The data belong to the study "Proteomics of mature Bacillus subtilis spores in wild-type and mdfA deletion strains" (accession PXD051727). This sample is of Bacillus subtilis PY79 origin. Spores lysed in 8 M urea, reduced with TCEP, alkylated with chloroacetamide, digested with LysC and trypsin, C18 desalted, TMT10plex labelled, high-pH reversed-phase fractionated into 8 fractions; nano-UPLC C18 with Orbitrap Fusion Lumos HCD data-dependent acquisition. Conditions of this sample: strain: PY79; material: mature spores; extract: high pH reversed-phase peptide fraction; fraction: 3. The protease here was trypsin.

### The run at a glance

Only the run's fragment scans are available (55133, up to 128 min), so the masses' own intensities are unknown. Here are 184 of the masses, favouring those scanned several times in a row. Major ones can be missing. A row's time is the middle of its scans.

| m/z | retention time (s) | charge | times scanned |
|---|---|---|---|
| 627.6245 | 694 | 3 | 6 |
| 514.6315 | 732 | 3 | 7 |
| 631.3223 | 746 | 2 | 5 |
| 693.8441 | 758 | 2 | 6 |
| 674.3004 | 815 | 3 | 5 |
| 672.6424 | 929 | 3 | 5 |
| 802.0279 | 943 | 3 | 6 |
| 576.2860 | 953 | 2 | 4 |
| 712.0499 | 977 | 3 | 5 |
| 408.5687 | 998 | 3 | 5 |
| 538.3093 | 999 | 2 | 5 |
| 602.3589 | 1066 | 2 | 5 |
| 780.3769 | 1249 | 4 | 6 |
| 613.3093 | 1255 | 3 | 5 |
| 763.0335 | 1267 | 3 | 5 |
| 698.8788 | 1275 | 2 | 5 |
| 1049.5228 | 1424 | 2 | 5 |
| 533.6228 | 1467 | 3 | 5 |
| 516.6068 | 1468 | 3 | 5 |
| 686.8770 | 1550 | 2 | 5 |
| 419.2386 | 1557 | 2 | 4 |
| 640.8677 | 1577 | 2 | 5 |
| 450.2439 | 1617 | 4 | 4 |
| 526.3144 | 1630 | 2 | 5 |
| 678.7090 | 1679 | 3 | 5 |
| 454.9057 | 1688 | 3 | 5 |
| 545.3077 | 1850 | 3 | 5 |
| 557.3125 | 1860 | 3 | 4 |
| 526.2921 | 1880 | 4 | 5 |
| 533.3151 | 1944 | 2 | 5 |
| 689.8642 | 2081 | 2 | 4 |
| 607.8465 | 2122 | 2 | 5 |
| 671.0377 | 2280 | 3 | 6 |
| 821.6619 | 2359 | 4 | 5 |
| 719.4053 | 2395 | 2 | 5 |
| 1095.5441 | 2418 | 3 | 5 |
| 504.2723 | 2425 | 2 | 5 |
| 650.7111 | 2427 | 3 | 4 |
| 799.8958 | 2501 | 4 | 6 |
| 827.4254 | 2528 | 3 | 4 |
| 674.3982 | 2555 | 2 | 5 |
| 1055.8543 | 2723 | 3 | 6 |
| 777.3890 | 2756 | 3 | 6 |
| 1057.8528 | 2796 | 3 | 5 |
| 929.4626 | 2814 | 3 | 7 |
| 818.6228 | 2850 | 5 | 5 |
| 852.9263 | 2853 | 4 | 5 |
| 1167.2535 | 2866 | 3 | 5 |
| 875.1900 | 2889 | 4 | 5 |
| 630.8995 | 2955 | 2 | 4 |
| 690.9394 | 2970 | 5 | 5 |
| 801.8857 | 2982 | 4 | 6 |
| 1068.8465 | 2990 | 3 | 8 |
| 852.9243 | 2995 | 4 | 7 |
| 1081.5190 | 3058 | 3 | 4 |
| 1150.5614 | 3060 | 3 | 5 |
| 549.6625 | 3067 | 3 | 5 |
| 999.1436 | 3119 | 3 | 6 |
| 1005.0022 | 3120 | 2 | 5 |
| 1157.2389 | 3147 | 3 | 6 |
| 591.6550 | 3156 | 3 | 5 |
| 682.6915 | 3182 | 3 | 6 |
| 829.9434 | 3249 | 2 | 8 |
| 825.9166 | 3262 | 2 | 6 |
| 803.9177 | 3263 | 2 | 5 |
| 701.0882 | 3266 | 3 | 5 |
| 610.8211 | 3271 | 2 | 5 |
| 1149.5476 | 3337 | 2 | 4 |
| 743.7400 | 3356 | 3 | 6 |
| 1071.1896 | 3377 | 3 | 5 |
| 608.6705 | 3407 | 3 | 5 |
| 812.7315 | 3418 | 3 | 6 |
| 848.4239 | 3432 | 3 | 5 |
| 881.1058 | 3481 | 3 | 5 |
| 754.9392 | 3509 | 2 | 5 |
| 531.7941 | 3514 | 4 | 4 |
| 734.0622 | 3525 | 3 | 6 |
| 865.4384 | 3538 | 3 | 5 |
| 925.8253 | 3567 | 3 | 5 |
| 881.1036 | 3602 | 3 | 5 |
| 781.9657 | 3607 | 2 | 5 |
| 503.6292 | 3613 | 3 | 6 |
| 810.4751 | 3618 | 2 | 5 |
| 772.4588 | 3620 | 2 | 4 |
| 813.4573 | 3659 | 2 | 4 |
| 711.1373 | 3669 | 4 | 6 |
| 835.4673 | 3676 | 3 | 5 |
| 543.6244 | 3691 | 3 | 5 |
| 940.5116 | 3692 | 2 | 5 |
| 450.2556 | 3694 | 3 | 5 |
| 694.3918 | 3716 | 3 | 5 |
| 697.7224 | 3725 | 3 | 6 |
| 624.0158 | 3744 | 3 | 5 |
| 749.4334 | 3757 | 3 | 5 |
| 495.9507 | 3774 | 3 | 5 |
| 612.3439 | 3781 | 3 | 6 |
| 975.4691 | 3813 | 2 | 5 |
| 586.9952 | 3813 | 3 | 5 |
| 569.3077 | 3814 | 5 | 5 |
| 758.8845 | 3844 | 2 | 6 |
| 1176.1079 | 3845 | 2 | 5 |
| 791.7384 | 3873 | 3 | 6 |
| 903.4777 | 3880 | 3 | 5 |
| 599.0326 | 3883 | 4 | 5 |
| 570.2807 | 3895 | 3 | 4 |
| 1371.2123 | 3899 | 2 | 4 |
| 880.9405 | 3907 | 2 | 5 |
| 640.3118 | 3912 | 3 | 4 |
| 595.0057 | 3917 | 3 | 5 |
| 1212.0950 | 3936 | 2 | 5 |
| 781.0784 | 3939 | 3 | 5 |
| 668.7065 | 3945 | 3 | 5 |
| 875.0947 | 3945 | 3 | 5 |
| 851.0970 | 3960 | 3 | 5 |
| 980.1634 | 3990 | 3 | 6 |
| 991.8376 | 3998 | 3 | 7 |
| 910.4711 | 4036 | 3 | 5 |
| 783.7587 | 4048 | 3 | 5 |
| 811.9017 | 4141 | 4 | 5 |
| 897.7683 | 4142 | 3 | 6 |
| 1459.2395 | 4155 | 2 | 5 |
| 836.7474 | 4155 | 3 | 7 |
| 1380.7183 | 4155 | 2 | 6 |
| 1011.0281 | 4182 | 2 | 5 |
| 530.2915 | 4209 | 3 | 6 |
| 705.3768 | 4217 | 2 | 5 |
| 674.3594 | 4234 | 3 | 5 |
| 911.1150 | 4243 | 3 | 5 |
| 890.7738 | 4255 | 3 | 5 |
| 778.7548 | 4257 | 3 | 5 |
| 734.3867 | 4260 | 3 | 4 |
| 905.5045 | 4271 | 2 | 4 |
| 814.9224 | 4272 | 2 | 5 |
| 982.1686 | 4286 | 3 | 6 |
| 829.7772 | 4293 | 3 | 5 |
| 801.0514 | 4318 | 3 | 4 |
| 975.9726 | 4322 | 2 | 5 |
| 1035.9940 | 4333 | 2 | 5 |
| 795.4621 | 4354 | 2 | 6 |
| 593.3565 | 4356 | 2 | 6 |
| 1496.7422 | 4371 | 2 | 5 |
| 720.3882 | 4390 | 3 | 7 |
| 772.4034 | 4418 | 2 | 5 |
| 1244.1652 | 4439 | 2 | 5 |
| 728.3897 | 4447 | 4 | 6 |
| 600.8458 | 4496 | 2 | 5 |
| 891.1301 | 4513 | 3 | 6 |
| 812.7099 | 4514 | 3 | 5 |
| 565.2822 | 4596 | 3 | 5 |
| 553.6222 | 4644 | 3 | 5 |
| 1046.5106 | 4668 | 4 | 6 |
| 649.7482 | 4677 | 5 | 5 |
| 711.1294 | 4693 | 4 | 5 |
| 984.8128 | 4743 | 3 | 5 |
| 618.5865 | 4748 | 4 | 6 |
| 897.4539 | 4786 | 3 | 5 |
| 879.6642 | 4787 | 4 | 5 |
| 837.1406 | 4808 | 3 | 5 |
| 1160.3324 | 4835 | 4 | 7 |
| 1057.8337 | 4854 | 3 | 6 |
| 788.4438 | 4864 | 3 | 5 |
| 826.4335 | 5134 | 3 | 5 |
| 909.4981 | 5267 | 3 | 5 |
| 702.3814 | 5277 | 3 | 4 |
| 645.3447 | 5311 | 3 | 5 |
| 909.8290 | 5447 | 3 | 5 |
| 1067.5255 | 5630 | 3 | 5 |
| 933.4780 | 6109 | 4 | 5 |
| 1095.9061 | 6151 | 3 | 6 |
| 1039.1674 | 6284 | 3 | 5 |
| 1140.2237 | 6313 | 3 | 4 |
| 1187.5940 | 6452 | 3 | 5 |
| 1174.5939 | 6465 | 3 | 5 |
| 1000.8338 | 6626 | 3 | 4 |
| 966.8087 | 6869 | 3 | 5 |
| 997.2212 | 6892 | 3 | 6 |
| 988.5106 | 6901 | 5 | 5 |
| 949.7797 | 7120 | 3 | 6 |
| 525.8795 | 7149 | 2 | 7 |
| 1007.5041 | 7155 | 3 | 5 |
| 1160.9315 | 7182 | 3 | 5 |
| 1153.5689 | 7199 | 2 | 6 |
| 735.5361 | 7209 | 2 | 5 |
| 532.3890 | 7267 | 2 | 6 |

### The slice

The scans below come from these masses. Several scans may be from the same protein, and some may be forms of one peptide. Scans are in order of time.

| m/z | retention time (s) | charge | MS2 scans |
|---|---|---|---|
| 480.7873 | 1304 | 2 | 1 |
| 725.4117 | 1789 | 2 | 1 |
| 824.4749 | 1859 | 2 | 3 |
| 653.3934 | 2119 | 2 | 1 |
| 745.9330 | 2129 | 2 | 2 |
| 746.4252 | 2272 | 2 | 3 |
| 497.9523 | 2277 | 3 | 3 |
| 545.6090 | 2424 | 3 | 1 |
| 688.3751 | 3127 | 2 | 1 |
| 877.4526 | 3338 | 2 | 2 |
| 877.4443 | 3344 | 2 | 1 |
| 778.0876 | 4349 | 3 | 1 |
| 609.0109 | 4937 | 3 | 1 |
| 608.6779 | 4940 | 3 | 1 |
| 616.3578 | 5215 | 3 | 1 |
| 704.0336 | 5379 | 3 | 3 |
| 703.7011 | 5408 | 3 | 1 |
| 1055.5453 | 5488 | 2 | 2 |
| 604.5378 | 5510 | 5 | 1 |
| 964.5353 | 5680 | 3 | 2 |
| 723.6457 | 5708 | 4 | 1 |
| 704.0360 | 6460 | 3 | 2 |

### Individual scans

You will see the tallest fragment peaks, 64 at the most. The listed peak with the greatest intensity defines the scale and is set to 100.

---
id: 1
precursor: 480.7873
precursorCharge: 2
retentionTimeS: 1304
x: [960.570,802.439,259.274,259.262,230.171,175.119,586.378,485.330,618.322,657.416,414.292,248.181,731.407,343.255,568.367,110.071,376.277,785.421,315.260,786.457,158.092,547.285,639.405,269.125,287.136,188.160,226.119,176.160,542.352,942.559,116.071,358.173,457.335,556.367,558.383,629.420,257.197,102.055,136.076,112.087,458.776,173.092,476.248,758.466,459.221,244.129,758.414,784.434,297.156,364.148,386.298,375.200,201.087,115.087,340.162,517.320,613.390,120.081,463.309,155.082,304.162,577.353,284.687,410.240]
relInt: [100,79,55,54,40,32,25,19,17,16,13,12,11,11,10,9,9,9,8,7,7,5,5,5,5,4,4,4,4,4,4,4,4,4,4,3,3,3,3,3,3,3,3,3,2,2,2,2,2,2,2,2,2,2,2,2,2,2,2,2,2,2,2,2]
Fragment annotation: 960.570 -> prec | 230.171 -> tag ion | 175.119 -> y1 | 586.378 -> b4 | 485.330 -> b3 | 618.322 -> y6 | 657.416 -> b5 | 414.292 -> b2 | 343.255 -> b1 | 568.367 -> b4-18 | 315.260 -> a1 | 786.457 -> b6 | 158.092 -> y1-17 | 547.285 -> y5 | 639.405 -> b5-18 | 287.136 -> y2-17 | 226.119 -> internal AAT-18 | 358.173 -> y3-17 | 457.335 -> a3 | 558.383 -> a4 | 629.420 -> a5 | 102.055 -> Imm-E | 112.087 -> Imm-R-17 | 476.248 -> y4 | 758.466 -> a6 | 459.221 -> y4-17 | 244.129 -> internal AAT | 386.298 -> a2 | 375.200 -> y3 | 304.162 -> y2
Peptide call: [TMT6plex]-LAATAER
Est. probability: 0.99
From: 1-deoxy-D-xylulose-5-phosphate synthase (dxs, P54523)

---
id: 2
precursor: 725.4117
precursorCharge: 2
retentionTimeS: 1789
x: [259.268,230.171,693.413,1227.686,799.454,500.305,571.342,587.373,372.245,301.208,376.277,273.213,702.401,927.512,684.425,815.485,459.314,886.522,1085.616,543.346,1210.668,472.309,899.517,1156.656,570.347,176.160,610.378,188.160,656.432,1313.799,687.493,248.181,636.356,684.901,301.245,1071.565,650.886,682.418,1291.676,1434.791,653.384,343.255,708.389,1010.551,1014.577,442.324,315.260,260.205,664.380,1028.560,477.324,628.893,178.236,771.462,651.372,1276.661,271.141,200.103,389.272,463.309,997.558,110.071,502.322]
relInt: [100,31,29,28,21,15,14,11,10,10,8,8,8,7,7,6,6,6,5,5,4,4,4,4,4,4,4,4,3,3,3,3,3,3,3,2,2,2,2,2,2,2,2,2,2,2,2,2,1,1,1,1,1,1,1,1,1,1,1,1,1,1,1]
Fragment annotation: 230.171 -> tag ion | 693.413 -> prec-64^2 | 799.454 -> b6 | 500.305 -> b3 | 571.342 -> b4 | 587.373 -> y3-64 | 372.245 -> b2 | 301.208 -> b1 | 376.277 -> y1 | 273.213 -> a1 | 702.401 -> y4-64 | 927.512 -> b7 | 684.425 -> b5 | 815.485 -> y5-64 | 459.314 -> y2-64 | 886.522 -> y6-64 | 1085.616 -> y8-64 | 543.346 -> a4 | 472.309 -> a3 | 899.517 -> a7 | 656.432 -> a5 | 1010.551 -> b8-64 | 1014.577 -> y7-64 | 771.462 -> a6 | 651.372 -> y3 | 271.141 -> internal AQA
Peptide call: [TMT6plex]-AAQAIDQM[Oxidation]K[TMT6plex]
Est. probability: 0.99
From: Small, acid-soluble spore protein B (sspB, P04832) (or a close relative)

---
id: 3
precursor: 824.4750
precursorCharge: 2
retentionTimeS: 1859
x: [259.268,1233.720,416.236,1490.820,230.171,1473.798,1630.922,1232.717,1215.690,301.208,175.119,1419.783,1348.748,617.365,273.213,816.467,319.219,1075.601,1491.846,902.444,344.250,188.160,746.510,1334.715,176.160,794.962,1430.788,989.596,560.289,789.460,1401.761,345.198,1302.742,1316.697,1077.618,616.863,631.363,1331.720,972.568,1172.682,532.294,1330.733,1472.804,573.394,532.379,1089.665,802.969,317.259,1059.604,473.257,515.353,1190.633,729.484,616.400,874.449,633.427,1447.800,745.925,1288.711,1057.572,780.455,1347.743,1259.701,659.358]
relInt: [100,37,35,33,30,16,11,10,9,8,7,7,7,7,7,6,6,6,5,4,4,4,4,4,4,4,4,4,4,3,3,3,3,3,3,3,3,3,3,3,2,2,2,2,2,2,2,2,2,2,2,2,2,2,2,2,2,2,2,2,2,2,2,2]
Fragment annotation: 416.236 -> b2 | 230.171 -> tag ion | 1232.717 -> y10 | 1215.690 -> y10-17 | 301.208 -> b1 | 175.119 -> y1 | 273.213 -> a1 | 902.444 -> b8 | 746.510 -> y4 | 989.596 -> y7 | 560.289 -> b4 | 616.863 -> y10^2 | 631.363 -> a5 | 972.568 -> y7-17 | 532.294 -> a4 | 532.379 -> y2 | 473.257 -> b3 | 515.353 -> y2-17 | 729.484 -> y4-17 | 616.400 -> y3-17 | 874.449 -> a8 | 633.427 -> y3 | 1347.743 -> y11 | 659.358 -> b5
Peptide call: [TMT6plex]-AN[Deamidated]GSVGGEITK[TMT6plex]R
Est. probability: 0.99
From: Small, acid-soluble spore protein B (sspB, P04832) (or a close relative)

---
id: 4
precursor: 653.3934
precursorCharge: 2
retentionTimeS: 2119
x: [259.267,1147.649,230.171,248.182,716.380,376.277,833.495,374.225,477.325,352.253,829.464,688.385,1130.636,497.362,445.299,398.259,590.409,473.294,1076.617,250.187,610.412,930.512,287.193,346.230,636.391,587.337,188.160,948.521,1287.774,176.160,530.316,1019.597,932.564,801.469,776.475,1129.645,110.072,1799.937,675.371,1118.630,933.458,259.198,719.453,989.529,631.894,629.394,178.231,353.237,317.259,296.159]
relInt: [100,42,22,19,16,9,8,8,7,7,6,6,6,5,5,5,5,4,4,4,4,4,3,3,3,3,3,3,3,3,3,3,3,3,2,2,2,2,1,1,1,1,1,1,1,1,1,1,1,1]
Fragment annotation: 230.171 -> tag ion | 716.380 -> b6 | 376.277 -> y1 | 833.495 -> y6 | 374.225 -> b2 | 477.325 -> y2 | 829.464 -> b7 | 688.385 -> a6 | 445.299 -> a3 | 590.409 -> y3 | 473.294 -> b3 | 930.512 -> b8 | 287.193 -> b1 | 346.230 -> a2 | 587.337 -> b5 | 530.316 -> b4 | 1019.597 -> y8 | 932.564 -> y7 | 801.469 -> a7 | 776.475 -> y5 | 259.198 -> a1 | 719.453 -> y4
Peptide call: [TMT6plex]-GSVGGEITK[TMT6plex]
Est. probability: 0.99
From: Small, acid-soluble spore protein B (sspB, P04832) (or a close relative)

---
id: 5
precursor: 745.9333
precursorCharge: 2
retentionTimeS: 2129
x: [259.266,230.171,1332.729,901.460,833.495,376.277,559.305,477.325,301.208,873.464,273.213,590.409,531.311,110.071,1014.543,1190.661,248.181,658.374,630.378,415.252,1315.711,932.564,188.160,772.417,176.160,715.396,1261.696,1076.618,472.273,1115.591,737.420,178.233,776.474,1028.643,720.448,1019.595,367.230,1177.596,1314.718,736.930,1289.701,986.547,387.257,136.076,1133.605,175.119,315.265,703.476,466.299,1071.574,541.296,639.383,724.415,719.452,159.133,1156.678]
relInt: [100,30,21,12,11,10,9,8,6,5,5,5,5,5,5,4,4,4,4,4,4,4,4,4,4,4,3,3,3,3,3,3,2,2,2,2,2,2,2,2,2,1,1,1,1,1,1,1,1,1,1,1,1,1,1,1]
Against scan 4, this peptide measures about 185.08 Da heavier. Shared peaks include that scan's y1, y2, y3, y4, y5, y6, y7 and y8. Shifted by that mass: scan 4's b1 to 472.273 (b3 here), b2 to 559.305 (b4 here), b3 to 658.374 (b5 here), b4 to 715.396 (b6 here), b5 to 772.417 (b7 here).
Fragment annotation: 230.171 -> tag ion | 901.460 -> b8 | 833.495 -> y6 | 376.277 -> y1 | 559.305 -> b4 | 477.325 -> y2 | 301.208 -> b1 | 873.464 -> a8 | 273.213 -> a1 | 590.409 -> y3 | 531.311 -> a4 | 1014.543 -> b9 | 1190.661 -> y10 | 658.374 -> b5 | 630.378 -> a5 | 415.252 -> b2 | 932.564 -> y7 | 772.417 -> b7 | 715.396 -> b6 | 1076.618 -> y9 | 472.273 -> b3 | 1115.591 -> b10 | 737.420 -> prec-17^2 | 776.474 -> y5 | 1019.595 -> y8 | 736.930 -> prec-18^2 | 986.547 -> a9 | 387.257 -> a2 | 541.296 -> b4-18 | 719.452 -> y4
Peptide call: [TMT6plex]-ANGSVGGEITK[TMT6plex]
Est. probability: 0.99
From: Small, acid-soluble spore protein B (sspB, P04832) (or a close relative)

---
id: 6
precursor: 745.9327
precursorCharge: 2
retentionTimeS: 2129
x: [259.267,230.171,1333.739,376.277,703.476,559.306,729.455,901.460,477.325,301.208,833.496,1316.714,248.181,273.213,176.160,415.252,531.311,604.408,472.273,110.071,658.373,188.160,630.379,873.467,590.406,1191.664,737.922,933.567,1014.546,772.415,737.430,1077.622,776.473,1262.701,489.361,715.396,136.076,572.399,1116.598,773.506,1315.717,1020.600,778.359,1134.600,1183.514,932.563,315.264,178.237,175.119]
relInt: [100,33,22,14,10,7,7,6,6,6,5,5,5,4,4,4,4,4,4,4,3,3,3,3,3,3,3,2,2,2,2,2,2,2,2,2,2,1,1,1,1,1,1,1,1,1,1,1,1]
Same precursor as scan 5 and at about the same time. The peaks in common include scan 5's b8, b9, y1, y2, y3, y5, y6 and y7.
Fragment annotation: 230.171 -> tag ion | 376.277 -> y1 | 559.306 -> b4 | 901.460 -> b8 | 477.325 -> y2 | 301.208 -> b1 | 833.496 -> y6 | 273.213 -> a1 | 415.252 -> b2 | 531.311 -> a4 | 472.273 -> b3 | 658.373 -> b5 | 630.379 -> a5 | 873.467 -> a8 | 590.406 -> y3 | 1014.546 -> b9 | 772.415 -> b7 | 776.473 -> y5 | 715.396 -> b6 | 572.399 -> y3-18 | 932.563 -> y7
Peptide call: [TMT6plex]-ANGSVGGEITK[TMT6plex]
Est. probability: 0.99
From: Small, acid-soluble spore protein B (sspB, P04832) (or a close relative)

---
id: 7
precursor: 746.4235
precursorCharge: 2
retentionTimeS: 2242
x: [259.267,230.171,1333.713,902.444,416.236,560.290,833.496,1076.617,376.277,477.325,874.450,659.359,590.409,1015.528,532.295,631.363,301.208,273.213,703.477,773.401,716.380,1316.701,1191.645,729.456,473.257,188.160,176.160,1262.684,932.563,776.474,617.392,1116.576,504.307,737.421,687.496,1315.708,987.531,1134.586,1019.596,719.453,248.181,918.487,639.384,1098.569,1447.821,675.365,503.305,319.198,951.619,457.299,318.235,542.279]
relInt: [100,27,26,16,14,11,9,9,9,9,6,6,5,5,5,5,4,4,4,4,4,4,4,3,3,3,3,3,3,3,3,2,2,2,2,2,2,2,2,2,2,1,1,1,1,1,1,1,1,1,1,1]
Compared with scan 5, this peptide measures about 0.98 Da heavier. Shared peaks include scan 5's y2, y3, y4, y5, y6, y7, y8 and y9. Moved by the same mass: scan 5's b2 to 416.236, b3 to 473.257, b4 to 560.290, b5 to 659.359, b6 to 716.380.
Fragment annotation: 230.171 -> tag ion | 902.444 -> b8 | 416.236 -> b2 | 560.290 -> b4 | 833.496 -> y6 | 1076.617 -> y9 | 376.277 -> y1 | 477.325 -> y2 | 874.450 -> a8 | 659.359 -> b5 | 590.409 -> y3 | 1015.528 -> b9 | 532.295 -> a4 | 631.363 -> a5 | 301.208 -> b1 | 273.213 -> a1 | 773.401 -> b7 | 716.380 -> b6 | 1191.645 -> y10 | 473.257 -> b3 | 932.563 -> y7 | 776.474 -> y5 | 1116.576 -> b10 | 737.421 -> prec-18^2 | 987.531 -> a9 | 1019.596 -> y8 | 719.453 -> y4 | 1098.569 -> b10-18 | 542.279 -> b4-18
Peptide call: [TMT6plex]-AN[Deamidated]GSVGGEITK[TMT6plex]
Est. probability: 0.99
From: Small, acid-soluble spore protein B (sspB, P04832) (or a close relative)

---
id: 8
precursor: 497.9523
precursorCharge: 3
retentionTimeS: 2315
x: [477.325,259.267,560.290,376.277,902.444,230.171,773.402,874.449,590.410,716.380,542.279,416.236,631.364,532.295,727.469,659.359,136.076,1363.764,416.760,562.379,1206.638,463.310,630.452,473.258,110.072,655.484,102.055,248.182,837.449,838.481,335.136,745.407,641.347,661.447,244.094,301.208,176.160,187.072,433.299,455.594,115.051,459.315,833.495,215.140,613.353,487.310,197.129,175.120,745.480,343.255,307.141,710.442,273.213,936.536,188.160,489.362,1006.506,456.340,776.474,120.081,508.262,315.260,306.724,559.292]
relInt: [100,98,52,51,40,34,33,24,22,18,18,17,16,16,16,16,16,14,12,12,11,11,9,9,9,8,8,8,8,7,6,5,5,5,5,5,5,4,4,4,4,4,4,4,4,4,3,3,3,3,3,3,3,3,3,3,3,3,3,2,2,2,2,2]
Same neutral mass as scan 7, at another charge. The peaks in common include scan 7's b6, b7, b8, y1, y2, y3, y5 and y6.
Fragment annotation: 477.325 -> y2 | 560.290 -> b4 | 376.277 -> y1 | 902.444 -> b8 | 230.171 -> tag ion | 773.402 -> b7 | 874.449 -> a8 | 590.410 -> y3 | 716.380 -> b6 | 542.279 -> b4-18 | 416.236 -> b2 | 631.364 -> a5 | 532.295 -> a4 | 659.359 -> b5 | 473.258 -> b3 | 102.055 -> Imm-E | 745.407 -> a7 | 641.347 -> b5-18 | 244.094 -> internal GGE | 301.208 -> b1 | 187.072 -> internal GE | 115.051 -> internal GG | 459.315 -> y2-18 | 833.495 -> y6 | 215.140 -> internal IT | 197.129 -> internal IT-18 | 273.213 -> a1 | 776.474 -> y5
Peptide call: [TMT6plex]-AN[Deamidated]GSVGGEITK[TMT6plex]
Est. probability: 0.99
From: Small, acid-soluble spore protein B (sspB, P04832) (or a close relative)

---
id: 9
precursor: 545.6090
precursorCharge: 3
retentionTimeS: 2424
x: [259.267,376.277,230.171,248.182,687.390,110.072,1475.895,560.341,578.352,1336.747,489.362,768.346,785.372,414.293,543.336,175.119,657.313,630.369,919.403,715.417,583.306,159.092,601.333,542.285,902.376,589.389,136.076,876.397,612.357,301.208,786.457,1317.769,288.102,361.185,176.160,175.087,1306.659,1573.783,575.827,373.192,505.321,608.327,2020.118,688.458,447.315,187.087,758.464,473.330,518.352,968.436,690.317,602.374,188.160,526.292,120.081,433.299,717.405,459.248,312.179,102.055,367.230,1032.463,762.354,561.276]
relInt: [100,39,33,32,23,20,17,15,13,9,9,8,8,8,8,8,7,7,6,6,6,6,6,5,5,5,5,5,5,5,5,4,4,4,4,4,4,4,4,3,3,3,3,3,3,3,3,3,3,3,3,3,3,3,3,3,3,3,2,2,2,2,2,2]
Fragment annotation: 230.171 -> tag ion | 687.390 -> b5 | 110.072 -> Imm-H | 785.372 -> y6-64 | 414.293 -> b2 | 543.336 -> b3 | 175.119 -> y1 | 657.313 -> y5-64 | 630.369 -> b4 | 542.285 -> y4-64 | 612.357 -> b4-18 | 301.208 -> b1 | 786.457 -> b6 | 758.464 -> a6 | 602.374 -> a4 | 120.081 -> Imm-F | 459.248 -> y3 | 312.179 -> y2 | 102.055 -> Imm-E
Peptide call: [TMT6plex]-ALESGVQDM[Oxidation]FHR
Est. probability: 0.99
From: ComE operon protein 4 (comER, P39696)

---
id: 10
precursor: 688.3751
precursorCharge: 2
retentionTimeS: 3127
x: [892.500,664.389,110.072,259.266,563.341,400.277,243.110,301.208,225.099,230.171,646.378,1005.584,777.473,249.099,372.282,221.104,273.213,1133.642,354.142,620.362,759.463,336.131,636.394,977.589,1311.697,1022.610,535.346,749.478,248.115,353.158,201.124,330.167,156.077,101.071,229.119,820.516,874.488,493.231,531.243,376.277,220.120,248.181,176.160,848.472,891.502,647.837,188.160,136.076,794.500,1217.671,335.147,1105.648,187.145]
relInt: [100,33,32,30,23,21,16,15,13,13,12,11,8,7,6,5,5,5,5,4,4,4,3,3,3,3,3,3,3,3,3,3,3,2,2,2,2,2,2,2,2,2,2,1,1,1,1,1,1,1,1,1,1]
Fragment annotation: 892.500 -> b6 | 664.389 -> b4 | 110.072 -> Imm-H | 563.341 -> b3 | 400.277 -> b2 | 243.110 -> y2 | 301.208 -> b1 | 225.099 -> y2-18 | 230.171 -> tag ion | 646.378 -> b4-18 | 1005.584 -> b7 | 777.473 -> b5 | 372.282 -> a2 | 273.213 -> a1 | 1133.642 -> b8 | 354.142 -> y3-17 | 759.463 -> b5-18 | 636.394 -> a4 | 977.589 -> a7 | 535.346 -> a3 | 749.478 -> a5 | 353.158 -> y3-18 | 201.124 -> internal ID-28 | 330.167 -> internal TID | 101.071 -> Imm-Q | 229.119 -> internal ID | 874.488 -> b6-18 | 493.231 -> internal YTID | 136.076 -> Imm-Y | 1105.648 -> a8
Peptide call: [TMT6plex]-AVYTIDIQHS
Est. probability: 0.99
From: Uncharacterized protein YmzB (ymzB, O31786)

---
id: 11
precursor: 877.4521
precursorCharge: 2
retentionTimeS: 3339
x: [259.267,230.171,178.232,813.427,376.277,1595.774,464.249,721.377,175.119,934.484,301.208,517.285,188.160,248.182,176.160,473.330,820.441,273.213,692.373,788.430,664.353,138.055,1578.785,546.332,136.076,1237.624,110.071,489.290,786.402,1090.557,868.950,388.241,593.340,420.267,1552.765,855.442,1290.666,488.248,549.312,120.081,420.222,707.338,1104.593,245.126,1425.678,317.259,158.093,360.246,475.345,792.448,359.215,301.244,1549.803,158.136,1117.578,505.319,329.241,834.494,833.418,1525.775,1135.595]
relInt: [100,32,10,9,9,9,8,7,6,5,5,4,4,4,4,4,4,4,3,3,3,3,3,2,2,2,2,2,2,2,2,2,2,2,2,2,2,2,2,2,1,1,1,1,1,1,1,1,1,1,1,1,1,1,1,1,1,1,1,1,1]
Fragment annotation: 230.171 -> tag ion | 464.249 -> y4 | 721.377 -> b5 | 175.119 -> y1 | 934.484 -> b7 | 301.208 -> b1 | 517.285 -> b3 | 820.441 -> b6 | 273.213 -> a1 | 664.353 -> b4 | 1237.624 -> y12 | 489.290 -> a3 | 1090.557 -> y11 | 868.950 -> prec-17^2 | 388.241 -> b2 | 1290.666 -> b11 | 120.081 -> Imm-F | 707.338 -> y7 | 1104.593 -> b9 | 245.126 -> y2-17 | 158.093 -> y1-17 | 360.246 -> a2 | 792.448 -> a6
Peptide call: [TMT6plex]-ASEFGVNLGADTTSR
Est. probability: 0.99
From: Small, acid-soluble spore protein B (sspB, P04832) (or a close relative)

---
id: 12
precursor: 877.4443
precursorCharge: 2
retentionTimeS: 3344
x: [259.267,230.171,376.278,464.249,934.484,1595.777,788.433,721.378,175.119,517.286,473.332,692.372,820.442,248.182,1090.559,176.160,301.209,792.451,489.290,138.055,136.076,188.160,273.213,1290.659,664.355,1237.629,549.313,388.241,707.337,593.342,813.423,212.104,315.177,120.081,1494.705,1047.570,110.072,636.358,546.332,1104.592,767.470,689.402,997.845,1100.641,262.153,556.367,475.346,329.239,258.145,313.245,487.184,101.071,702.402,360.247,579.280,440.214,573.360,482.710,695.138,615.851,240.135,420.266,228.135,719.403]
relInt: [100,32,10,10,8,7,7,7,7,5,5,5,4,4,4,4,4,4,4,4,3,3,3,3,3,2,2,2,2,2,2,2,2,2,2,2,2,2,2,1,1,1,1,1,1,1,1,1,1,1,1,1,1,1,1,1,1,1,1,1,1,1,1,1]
Same precursor as scan 11 and at about the same time. Shared peaks include that scan's b7, b9, b11, y1, y4, y7, y11 and y12.
Fragment annotation: 230.171 -> tag ion | 464.249 -> y4 | 934.484 -> b7 | 721.378 -> b5 | 175.119 -> y1 | 517.286 -> b3 | 820.442 -> b6 | 1090.559 -> y11 | 301.209 -> b1 | 792.451 -> a6 | 489.290 -> a3 | 273.213 -> a1 | 1290.659 -> b11 | 664.355 -> b4 | 1237.629 -> y12 | 388.241 -> b2 | 707.337 -> y7 | 120.081 -> Imm-F | 1047.570 -> b8 | 636.358 -> a4 | 1104.592 -> b9 | 262.153 -> y2 | 360.247 -> a2 | 579.280 -> y5
Peptide call: [TMT6plex]-ASEFGVNLGADTTSR
Est. probability: 0.99
From: Small, acid-soluble spore protein B (sspB, P04832) (or a close relative)

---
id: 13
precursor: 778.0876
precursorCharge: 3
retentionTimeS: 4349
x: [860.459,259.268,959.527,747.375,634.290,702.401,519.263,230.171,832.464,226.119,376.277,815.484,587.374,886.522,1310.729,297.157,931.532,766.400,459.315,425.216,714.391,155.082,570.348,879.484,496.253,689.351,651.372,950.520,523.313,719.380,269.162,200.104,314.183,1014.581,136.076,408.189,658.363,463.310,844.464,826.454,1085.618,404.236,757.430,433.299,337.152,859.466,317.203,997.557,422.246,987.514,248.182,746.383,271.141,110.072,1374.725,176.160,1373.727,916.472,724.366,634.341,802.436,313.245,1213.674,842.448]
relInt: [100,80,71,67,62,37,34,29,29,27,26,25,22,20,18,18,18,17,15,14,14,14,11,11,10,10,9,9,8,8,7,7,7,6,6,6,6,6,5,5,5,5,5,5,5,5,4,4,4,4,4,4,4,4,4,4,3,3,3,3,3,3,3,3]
Fragment annotation: 702.401 -> y4-64 | 230.171 -> tag ion | 376.277 -> y1 | 815.484 -> y5-64 | 587.374 -> y3-64 | 886.522 -> y6-64 | 1310.729 -> y11-64 | 766.400 -> y4 | 459.315 -> y2-64 | 879.484 -> y5 | 651.372 -> y3 | 950.520 -> y6 | 523.313 -> y2 | 1014.581 -> y7-64 | 1085.618 -> y8-64 | 404.236 -> b2 | 317.203 -> b1 | 746.383 -> b5 | 1374.725 -> y11 | 634.341 -> y3-17 | 1213.674 -> y10-64 | 842.448 -> b6-17
Peptide call: [TMT6plex]-SSNDLLVPGAAQAIDQM[Oxidation]K[TMT6plex]
Est. probability: 0.90
From: Small, acid-soluble spore protein B (sspB, P04832)

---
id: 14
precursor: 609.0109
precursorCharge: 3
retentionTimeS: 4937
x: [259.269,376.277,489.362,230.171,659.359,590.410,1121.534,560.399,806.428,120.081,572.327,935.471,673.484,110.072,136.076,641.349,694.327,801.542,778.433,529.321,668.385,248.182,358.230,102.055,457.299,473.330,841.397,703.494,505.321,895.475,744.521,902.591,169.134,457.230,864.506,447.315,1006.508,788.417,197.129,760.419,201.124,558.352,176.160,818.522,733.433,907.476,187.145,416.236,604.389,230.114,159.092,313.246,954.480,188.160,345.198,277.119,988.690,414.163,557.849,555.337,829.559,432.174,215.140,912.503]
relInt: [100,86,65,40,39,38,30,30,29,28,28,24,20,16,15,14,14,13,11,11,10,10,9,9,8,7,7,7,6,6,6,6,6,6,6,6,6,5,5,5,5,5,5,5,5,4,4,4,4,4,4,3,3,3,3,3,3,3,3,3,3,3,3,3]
Fragment annotation: 376.277 -> y1 | 489.362 -> y2 | 230.171 -> tag ion | 659.359 -> b4 | 590.410 -> y3 | 1121.534 -> b8 | 806.428 -> b5 | 120.081 -> Imm-F | 572.327 -> b3 | 935.471 -> b6 | 641.349 -> b4-18 | 778.433 -> a5 | 358.230 -> b1 | 102.055 -> Imm-E | 457.299 -> b2 | 703.494 -> y4 | 1006.508 -> b7 | 788.417 -> b5-18 | 197.129 -> internal LT-18 | 818.522 -> y5 | 907.476 -> a6 | 187.145 -> internal LT-28 | 277.119 -> internal FE | 215.140 -> internal LT
Peptide call: [TMT6plex]-QVDSFEADLTIK[TMT6plex] selected as M+1
Est. probability: 0.99
From: Pyridoxal 5'-phosphate synthase subunit PdxT (pdxT, P37528)

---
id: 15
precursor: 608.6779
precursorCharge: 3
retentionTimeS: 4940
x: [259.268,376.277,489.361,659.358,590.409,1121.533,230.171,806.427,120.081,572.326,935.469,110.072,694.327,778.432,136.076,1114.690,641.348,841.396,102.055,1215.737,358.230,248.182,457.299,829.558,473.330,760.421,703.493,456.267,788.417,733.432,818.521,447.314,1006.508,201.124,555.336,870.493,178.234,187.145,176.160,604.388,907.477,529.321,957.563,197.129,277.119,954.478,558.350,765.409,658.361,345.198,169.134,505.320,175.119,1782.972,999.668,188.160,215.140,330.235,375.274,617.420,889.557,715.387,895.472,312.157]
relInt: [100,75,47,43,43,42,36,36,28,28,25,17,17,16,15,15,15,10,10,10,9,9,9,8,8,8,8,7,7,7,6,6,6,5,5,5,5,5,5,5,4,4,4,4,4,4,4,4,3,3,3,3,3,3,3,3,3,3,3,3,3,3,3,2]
Fragment annotation: 376.277 -> y1 | 489.361 -> y2 | 659.358 -> b4 | 590.409 -> y3 | 1121.533 -> b8 | 230.171 -> tag ion | 806.427 -> b5 | 120.081 -> Imm-F | 572.326 -> b3 | 935.469 -> b6 | 778.432 -> a5 | 641.348 -> b4-18 | 102.055 -> Imm-E | 358.230 -> b1 | 457.299 -> b2 | 703.493 -> y4 | 788.417 -> b5-18 | 818.521 -> y5 | 1006.508 -> b7 | 187.145 -> internal LT-28 | 907.477 -> a6 | 197.129 -> internal LT-18 | 277.119 -> internal FE | 215.140 -> internal LT | 330.235 -> a1 | 889.557 -> y6
Peptide call: [TMT6plex]-QVDSFEADLTIK[TMT6plex]
Est. probability: 0.99
From: Pyridoxal 5'-phosphate synthase subunit PdxT (pdxT, P37528)
Likely also present: [TMT6plex]-DYADFLHEDLK[TMT6plex] (3+), giving 604.388 -> y3 | 694.327 -> b4 | 733.432 -> y4 | 841.396 -> b5 | 870.493 -> y5 | 954.478 -> b6

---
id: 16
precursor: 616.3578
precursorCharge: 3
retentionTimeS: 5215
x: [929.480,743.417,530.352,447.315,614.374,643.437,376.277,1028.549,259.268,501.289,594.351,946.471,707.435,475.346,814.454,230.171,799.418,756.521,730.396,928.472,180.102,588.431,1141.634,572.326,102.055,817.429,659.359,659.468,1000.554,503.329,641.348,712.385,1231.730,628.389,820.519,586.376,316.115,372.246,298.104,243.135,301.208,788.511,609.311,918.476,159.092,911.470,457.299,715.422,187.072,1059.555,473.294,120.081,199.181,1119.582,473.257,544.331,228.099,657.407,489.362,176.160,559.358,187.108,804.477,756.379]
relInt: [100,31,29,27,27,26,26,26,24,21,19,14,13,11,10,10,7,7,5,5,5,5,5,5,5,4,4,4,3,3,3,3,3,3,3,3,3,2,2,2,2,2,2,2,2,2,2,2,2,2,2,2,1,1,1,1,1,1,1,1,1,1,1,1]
Fragment annotation: 376.277 -> y1 | 946.471 -> b8 | 475.346 -> y2 | 230.171 -> tag ion | 799.418 -> b7-18 | 730.396 -> b6 | 588.431 -> y3 | 572.326 -> b4 | 102.055 -> Imm-E | 817.429 -> b7 | 659.359 -> b5 | 659.468 -> y4 | 641.348 -> b5-18 | 712.385 -> b6-18 | 788.511 -> y5 | 918.476 -> a8 | 1059.555 -> b9 | 473.257 -> b3 | 544.331 -> a4
Peptide call: [TMT6plex]-GEGVSASELEALVK[TMT6plex]
Est. probability: 0.99
From: Organic hydroperoxide resistance protein OhrA (ohrA, O34762)

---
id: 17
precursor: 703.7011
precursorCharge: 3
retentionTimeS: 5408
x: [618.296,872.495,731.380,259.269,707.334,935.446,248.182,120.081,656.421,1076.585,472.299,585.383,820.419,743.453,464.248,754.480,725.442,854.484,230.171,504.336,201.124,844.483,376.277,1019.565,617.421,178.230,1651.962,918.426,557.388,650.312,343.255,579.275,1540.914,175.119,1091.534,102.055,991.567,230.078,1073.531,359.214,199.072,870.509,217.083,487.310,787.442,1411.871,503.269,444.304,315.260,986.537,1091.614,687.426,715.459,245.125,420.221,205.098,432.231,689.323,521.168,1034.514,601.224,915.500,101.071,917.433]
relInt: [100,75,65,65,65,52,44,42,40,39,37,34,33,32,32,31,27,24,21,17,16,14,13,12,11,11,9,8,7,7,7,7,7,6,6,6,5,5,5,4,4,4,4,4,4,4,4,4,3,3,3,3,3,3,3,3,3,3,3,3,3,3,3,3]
Relative to scan 11, the neutral mass is about 355.19 Da heavier. The peaks in common include that scan's y1, y4 and y7. Moved by the same mass: scan 11's b3 to 872.495 (b6 here), b4 to 1019.565 (b7 here), b5 to 1076.585 (b8 here).
Fragment annotation: 872.495 -> b6 | 707.334 -> y7 | 120.081 -> Imm-F | 656.421 -> b4 | 1076.585 -> b8 | 472.299 -> b2 | 585.383 -> b3 | 820.419 -> y8 | 743.453 -> b5 | 464.248 -> y4 | 725.442 -> b5-18 | 854.484 -> b6-18 | 230.171 -> tag ion | 1019.565 -> b7 | 557.388 -> a3 | 650.312 -> y6 | 343.255 -> b1 | 579.275 -> y5 | 175.119 -> y1 | 102.055 -> Imm-E | 991.567 -> a7 | 1073.531 -> y11-17 | 199.072 -> internal SE-18 | 217.083 -> internal SE | 444.304 -> a2 | 315.260 -> a1 | 715.459 -> a5 | 245.125 -> y2-17 | 205.098 -> internal FG | 689.323 -> y7-18 | 917.433 -> y9-17
Peptide call: [TMT6plex]-LEIASEFGVNLGADTTSR
Est. probability: 0.90
From: Small, acid-soluble spore protein B (sspB, P04832) (or a close relative)

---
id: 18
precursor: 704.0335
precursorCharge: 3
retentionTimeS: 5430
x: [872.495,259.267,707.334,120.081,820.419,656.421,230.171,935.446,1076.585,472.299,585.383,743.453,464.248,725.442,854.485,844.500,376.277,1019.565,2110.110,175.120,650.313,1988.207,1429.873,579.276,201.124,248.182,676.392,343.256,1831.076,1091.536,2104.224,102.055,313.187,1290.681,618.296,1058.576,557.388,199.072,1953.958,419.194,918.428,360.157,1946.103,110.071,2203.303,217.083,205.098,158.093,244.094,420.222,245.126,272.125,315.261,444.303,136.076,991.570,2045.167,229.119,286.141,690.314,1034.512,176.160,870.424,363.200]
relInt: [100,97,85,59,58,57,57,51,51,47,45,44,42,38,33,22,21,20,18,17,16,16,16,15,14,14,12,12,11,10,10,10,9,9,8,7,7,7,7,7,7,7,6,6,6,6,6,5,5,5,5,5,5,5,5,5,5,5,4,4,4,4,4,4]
Relative to scan 17, the neutral mass is about 1.00 Da heavier. Shared peaks include that scan's b7, b8, y1, y4, y5, y6, y7 and y8.
Fragment annotation: 872.495 -> b6 | 707.334 -> y7 | 120.081 -> Imm-F | 820.419 -> y8 | 656.421 -> b4 | 230.171 -> tag ion | 935.446 -> y9 | 1076.585 -> b8 | 472.299 -> b2 | 585.383 -> b3 | 743.453 -> b5 | 464.248 -> y4 | 725.442 -> b5-18 | 854.485 -> b6-18 | 844.500 -> a6 | 1019.565 -> b7 | 175.120 -> y1 | 650.313 -> y6 | 579.276 -> y5 | 201.124 -> internal N[Deamidated]L-28 | 343.256 -> b1 | 1091.536 -> y11 | 102.055 -> Imm-E | 1290.681 -> b10 | 1058.576 -> b8-18 | 557.388 -> a3 | 199.072 -> internal SE-18 | 419.194 -> internal FGVN[Deamidated] | 918.428 -> y9-17 | 217.083 -> internal SE | 205.098 -> internal FG | 158.093 -> y1-17 | 244.094 -> internal GAD | 245.126 -> y2-17 | 272.125 -> internal GVN[Deamidated] | 315.261 -> a1 | 444.303 -> a2 | 991.570 -> a7 | 229.119 -> internal N[Deamidated]L | 286.141 -> internal N[Deamidated]LG | 690.314 -> y7-17 | 1034.512 -> y10 | 363.200 -> y3
Peptide call: [TMT6plex]-LEIASEFGVN[Deamidated]LGADTTSR
Est. probability: 0.99
From: Small, acid-soluble spore protein B (sspB, P04832) (or a close relative)

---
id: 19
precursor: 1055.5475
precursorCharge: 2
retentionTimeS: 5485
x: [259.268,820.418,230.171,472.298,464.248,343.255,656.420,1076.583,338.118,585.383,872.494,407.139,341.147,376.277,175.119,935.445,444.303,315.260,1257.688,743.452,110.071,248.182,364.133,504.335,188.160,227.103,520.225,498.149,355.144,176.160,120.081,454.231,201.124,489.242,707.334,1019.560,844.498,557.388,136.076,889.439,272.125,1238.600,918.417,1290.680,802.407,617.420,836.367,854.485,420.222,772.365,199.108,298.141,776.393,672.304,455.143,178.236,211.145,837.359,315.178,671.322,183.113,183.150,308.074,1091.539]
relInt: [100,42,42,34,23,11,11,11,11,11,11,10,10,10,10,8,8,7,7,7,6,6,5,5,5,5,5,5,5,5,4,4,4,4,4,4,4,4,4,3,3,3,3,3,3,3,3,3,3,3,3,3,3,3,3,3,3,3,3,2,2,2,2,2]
Same neutral mass as scan 18, in a different charge state. Shared peaks include that scan's b8, b10, y1, y4, y7, y8, y9 and y11.
Fragment annotation: 820.418 -> y8 | 230.171 -> tag ion | 472.298 -> b2 | 464.248 -> y4 | 343.255 -> b1 | 656.420 -> b4 | 1076.583 -> b8 | 585.383 -> b3 | 872.494 -> b6 | 175.119 -> y1 | 935.445 -> y9 | 444.303 -> a2 | 315.260 -> a1 | 743.452 -> b5 | 120.081 -> Imm-F | 707.334 -> y7 | 1019.560 -> b7 | 844.498 -> a6 | 557.388 -> a3 | 272.125 -> internal GVN[Deamidated] | 1238.600 -> y12 | 918.417 -> y9-17 | 1290.680 -> b10 | 802.407 -> y8-18 | 854.485 -> b6-18 | 1091.539 -> y11
Peptide call: [TMT6plex]-LEIASEFGVN[Deamidated]LGADTTSR
Est. probability: 0.99
From: Small, acid-soluble spore protein B (sspB, P04832) (or a close relative)

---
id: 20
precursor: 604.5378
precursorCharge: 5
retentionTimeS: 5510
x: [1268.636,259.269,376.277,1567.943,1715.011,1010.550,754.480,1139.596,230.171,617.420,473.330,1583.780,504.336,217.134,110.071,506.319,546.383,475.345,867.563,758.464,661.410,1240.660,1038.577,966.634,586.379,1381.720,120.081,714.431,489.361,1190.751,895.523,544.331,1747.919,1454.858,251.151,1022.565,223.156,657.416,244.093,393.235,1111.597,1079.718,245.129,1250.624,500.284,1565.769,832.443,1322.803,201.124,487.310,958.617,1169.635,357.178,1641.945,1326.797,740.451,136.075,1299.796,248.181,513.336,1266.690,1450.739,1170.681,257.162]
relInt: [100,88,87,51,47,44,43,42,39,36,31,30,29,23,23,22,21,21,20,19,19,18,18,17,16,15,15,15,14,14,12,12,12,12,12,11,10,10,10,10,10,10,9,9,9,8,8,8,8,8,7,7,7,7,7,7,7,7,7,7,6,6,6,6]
Fragment annotation: 1268.636 -> b9 | 376.277 -> y1 | 1010.550 -> b7 | 754.480 -> y4 | 1139.596 -> b8 | 230.171 -> tag ion | 617.420 -> y3 | 1583.780 -> b12 | 504.336 -> y2 | 110.071 -> Imm-H | 867.563 -> y5 | 758.464 -> b5 | 966.634 -> y6 | 1381.720 -> b10 | 1190.751 -> y8-17 | 895.523 -> b6 | 544.331 -> b3 | 251.151 -> internal LH | 223.156 -> internal LH-28 | 657.416 -> b4 | 244.093 -> internal DQ | 1111.597 -> a8 | 1079.718 -> y7 | 1250.624 -> b9-18 | 1565.769 -> b12-18 | 1322.803 -> y9 | 201.124 -> internal IS | 487.310 -> y2-17 | 357.178 -> internal LDQ | 740.451 -> b5-18 | 1450.739 -> b11-18
Peptide call: K[TMT6plex]GELTHDEEISDLDQIVLHLQK[TMT6plex]
Est. probability: 0.75
Next best: [TMT6plex]-KGELTHDEEISDLDQIVLHLQK[TMT6plex] [0.25]
The site of the modification is ambiguous.
From: Uncharacterized protein YmzB (ymzB, O31786)

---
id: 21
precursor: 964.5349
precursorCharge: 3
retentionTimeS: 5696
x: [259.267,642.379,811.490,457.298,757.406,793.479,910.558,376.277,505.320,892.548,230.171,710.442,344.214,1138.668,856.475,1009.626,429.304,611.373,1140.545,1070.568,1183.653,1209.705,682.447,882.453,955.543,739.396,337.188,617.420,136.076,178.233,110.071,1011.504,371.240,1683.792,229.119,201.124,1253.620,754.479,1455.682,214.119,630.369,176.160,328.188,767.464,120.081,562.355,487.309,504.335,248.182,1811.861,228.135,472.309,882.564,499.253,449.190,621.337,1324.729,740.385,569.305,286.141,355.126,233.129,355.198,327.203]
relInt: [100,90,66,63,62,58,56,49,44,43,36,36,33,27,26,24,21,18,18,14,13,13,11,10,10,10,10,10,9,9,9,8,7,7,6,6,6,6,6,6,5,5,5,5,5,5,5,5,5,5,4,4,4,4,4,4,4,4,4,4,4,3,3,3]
Fragment annotation: 376.277 -> y1 | 230.171 -> tag ion | 1140.545 -> b8 | 882.453 -> b6 | 617.420 -> y3 | 110.071 -> Imm-H | 1011.504 -> b7 | 1683.792 -> b13 | 1253.620 -> b9 | 754.479 -> y4 | 1455.682 -> b11 | 630.369 -> b4 | 487.309 -> y2-17 | 504.335 -> y2 | 1811.861 -> b14
Peptide call: [TMT6plex]-GELTHDEEISDLDQIVLHLQK[TMT6plex] selected as M+1
Est. probability: 0.90
From: Uncharacterized protein YmzB (ymzB, O31786)

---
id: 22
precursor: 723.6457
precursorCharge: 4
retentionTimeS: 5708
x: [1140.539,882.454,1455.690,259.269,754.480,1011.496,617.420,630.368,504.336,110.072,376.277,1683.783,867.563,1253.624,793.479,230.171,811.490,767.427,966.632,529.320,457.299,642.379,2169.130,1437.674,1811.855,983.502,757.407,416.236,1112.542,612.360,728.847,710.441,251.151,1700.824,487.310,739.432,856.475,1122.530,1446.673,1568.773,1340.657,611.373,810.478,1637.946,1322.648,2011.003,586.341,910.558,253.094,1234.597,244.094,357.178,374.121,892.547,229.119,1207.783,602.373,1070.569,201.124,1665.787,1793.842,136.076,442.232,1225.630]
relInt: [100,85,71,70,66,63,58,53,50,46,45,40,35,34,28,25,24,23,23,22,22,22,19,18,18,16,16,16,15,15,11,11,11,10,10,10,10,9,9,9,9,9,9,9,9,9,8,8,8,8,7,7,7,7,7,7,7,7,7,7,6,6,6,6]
Fragment annotation: 1140.539 -> b8 | 882.454 -> b6 | 1455.690 -> b11 | 754.480 -> y4 | 1011.496 -> b7 | 617.420 -> y3 | 630.368 -> b4 | 504.336 -> y2 | 110.072 -> Imm-H | 376.277 -> y1 | 1683.783 -> b13 | 867.563 -> y5 | 1253.624 -> b9 | 230.171 -> tag ion | 767.427 -> b5 | 966.632 -> y6 | 529.320 -> b3 | 1437.674 -> b11-18 | 1811.855 -> b14 | 983.502 -> a7 | 416.236 -> b2 | 1112.542 -> a8 | 612.360 -> b4-18 | 251.151 -> internal LH | 487.310 -> y2-17 | 739.432 -> a5 | 1122.530 -> b8-18 | 1568.773 -> b12 | 1340.657 -> b10 | 810.478 -> y12-18^2 | 1637.946 -> y12 | 1322.648 -> b10-18 | 253.094 -> internal HD | 244.094 -> internal DQ | 357.178 -> internal LDQ | 374.121 -> internal DEE | 229.119 -> internal DL | 1207.783 -> y8 | 602.373 -> a4 | 201.124 -> internal IS | 1665.787 -> b13-18 | 1793.842 -> b14-18 | 1225.630 -> a9
Peptide call: [TMT6plex]-GELTHDEEISDLDQIVLHLQK[TMT6plex] selected as M+1
Est. probability: 0.99
From: Uncharacterized protein YmzB (ymzB, O31786)

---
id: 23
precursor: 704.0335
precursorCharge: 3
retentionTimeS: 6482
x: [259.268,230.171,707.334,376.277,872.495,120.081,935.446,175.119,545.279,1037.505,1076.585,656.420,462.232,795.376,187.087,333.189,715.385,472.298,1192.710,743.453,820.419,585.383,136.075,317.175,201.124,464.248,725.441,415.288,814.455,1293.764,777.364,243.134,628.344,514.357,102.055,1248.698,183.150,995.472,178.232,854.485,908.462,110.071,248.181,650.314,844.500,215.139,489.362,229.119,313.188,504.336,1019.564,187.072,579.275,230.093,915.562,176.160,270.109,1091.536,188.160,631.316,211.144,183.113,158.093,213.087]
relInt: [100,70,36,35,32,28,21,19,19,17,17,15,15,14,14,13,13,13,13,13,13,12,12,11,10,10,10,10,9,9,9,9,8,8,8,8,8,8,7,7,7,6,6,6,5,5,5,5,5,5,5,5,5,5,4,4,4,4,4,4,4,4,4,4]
The same precursor as scan 18, but 18 min later. Shared peaks include scan 18's y1, y4, y5, y6, y7, y8, y9 and y11.
Fragment annotation: 230.171 -> tag ion | 707.334 -> y7 | 872.495 -> b6 | 120.081 -> Imm-F | 935.446 -> y9 | 175.119 -> y1 | 1076.585 -> b8 | 656.420 -> b4 | 472.298 -> b2 | 743.453 -> b5 | 820.419 -> y8 | 585.383 -> b3 | 464.248 -> y4 | 725.441 -> b5-18 | 102.055 -> Imm-E | 854.485 -> b6-18 | 650.314 -> y6 | 844.500 -> a6 | 1019.564 -> b7 | 579.275 -> y5 | 1091.536 -> y11 | 158.093 -> y1-17
Peptide call: [TMT6plex]-LEIASEFGVN[Deamidated]LGADTTSR
Est. probability: 0.99
From: Small, acid-soluble spore protein B (sspB, P04832) (or a close relative)

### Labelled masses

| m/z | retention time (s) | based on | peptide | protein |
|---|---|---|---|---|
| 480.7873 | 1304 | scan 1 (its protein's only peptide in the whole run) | [TMT6plex]-LAATAER | dxs (rests on one peptide) |
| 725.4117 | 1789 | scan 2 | [TMT6plex]-AAQAIDQM[Oxidation]K[TMT6plex] | sspB (or a close relative) |
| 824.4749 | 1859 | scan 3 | [TMT6plex]-AN[Deamidated]GSVGGEITK[TMT6plex]R | sspB (or a close relative) |
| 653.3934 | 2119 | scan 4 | [TMT6plex]-GSVGGEITK[TMT6plex] | sspB (or a close relative) |
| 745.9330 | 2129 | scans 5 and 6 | [TMT6plex]-ANGSVGGEITK[TMT6plex] | sspB (or a close relative) |
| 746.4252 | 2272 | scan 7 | [TMT6plex]-AN[Deamidated]GSVGGEITK[TMT6plex] | sspB (or a close relative) |
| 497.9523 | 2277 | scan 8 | [TMT6plex]-AN[Deamidated]GSVGGEITK[TMT6plex] | sspB (or a close relative) |
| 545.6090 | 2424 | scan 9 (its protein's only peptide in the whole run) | [TMT6plex]-ALESGVQDM[Oxidation]FHR | comER (rests on one peptide) |
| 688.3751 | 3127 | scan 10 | [TMT6plex]-AVYTIDIQHS | ymzB |
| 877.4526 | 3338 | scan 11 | [TMT6plex]-ASEFGVNLGADTTSR | sspB (or a close relative) |
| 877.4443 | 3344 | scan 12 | [TMT6plex]-ASEFGVNLGADTTSR | sspB (or a close relative) |
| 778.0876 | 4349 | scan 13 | [TMT6plex]-SSNDLLVPGAAQAIDQM[Oxidation]K[TMT6plex] | sspB |
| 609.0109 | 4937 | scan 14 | [TMT6plex]-QVDSFEADLTIK[TMT6plex] selected as M+1 | pdxT |
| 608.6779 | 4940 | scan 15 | [TMT6plex]-QVDSFEADLTIK[TMT6plex] | pdxT |
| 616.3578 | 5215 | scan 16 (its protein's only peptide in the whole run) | [TMT6plex]-GEGVSASELEALVK[TMT6plex] | ohrA (rests on one peptide) |
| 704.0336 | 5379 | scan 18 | [TMT6plex]-LEIASEFGVN[Deamidated]LGADTTSR | sspB (or a close relative) |
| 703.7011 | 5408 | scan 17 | [TMT6plex]-LEIASEFGVNLGADTTSR | sspB (or a close relative) |
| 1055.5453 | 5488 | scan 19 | [TMT6plex]-LEIASEFGVN[Deamidated]LGADTTSR | sspB (or a close relative) |
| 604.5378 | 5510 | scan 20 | K[TMT6plex]GELTHDEEISDLDQIVLHLQK[TMT6plex] (site uncertain) | ymzB |
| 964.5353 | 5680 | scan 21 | [TMT6plex]-GELTHDEEISDLDQIVLHLQK[TMT6plex] selected as M+1 | ymzB |
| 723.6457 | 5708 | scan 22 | [TMT6plex]-GELTHDEEISDLDQIVLHLQK[TMT6plex] selected as M+1 | ymzB |
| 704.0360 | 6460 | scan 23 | [TMT6plex]-LEIASEFGVN[Deamidated]LGADTTSR | sspB (or a close relative) |

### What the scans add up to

- Scans 2, 3, 4, 5, 6, 7, 8, 11, 12, 13, 17, 18, 19 and 23: 7 peptides of Small, acid-soluble spore protein B (sspB, P04832). These scans cover residues 6-53 of its 67 residues. 6 of the peptides could also come from a close relative.
- Scans 10, 20, 21 and 22: 3 peptides of Uncharacterized protein YmzB (ymzB, O31786). These scans cover residues 24-45 and 109-118 of its 118 residues.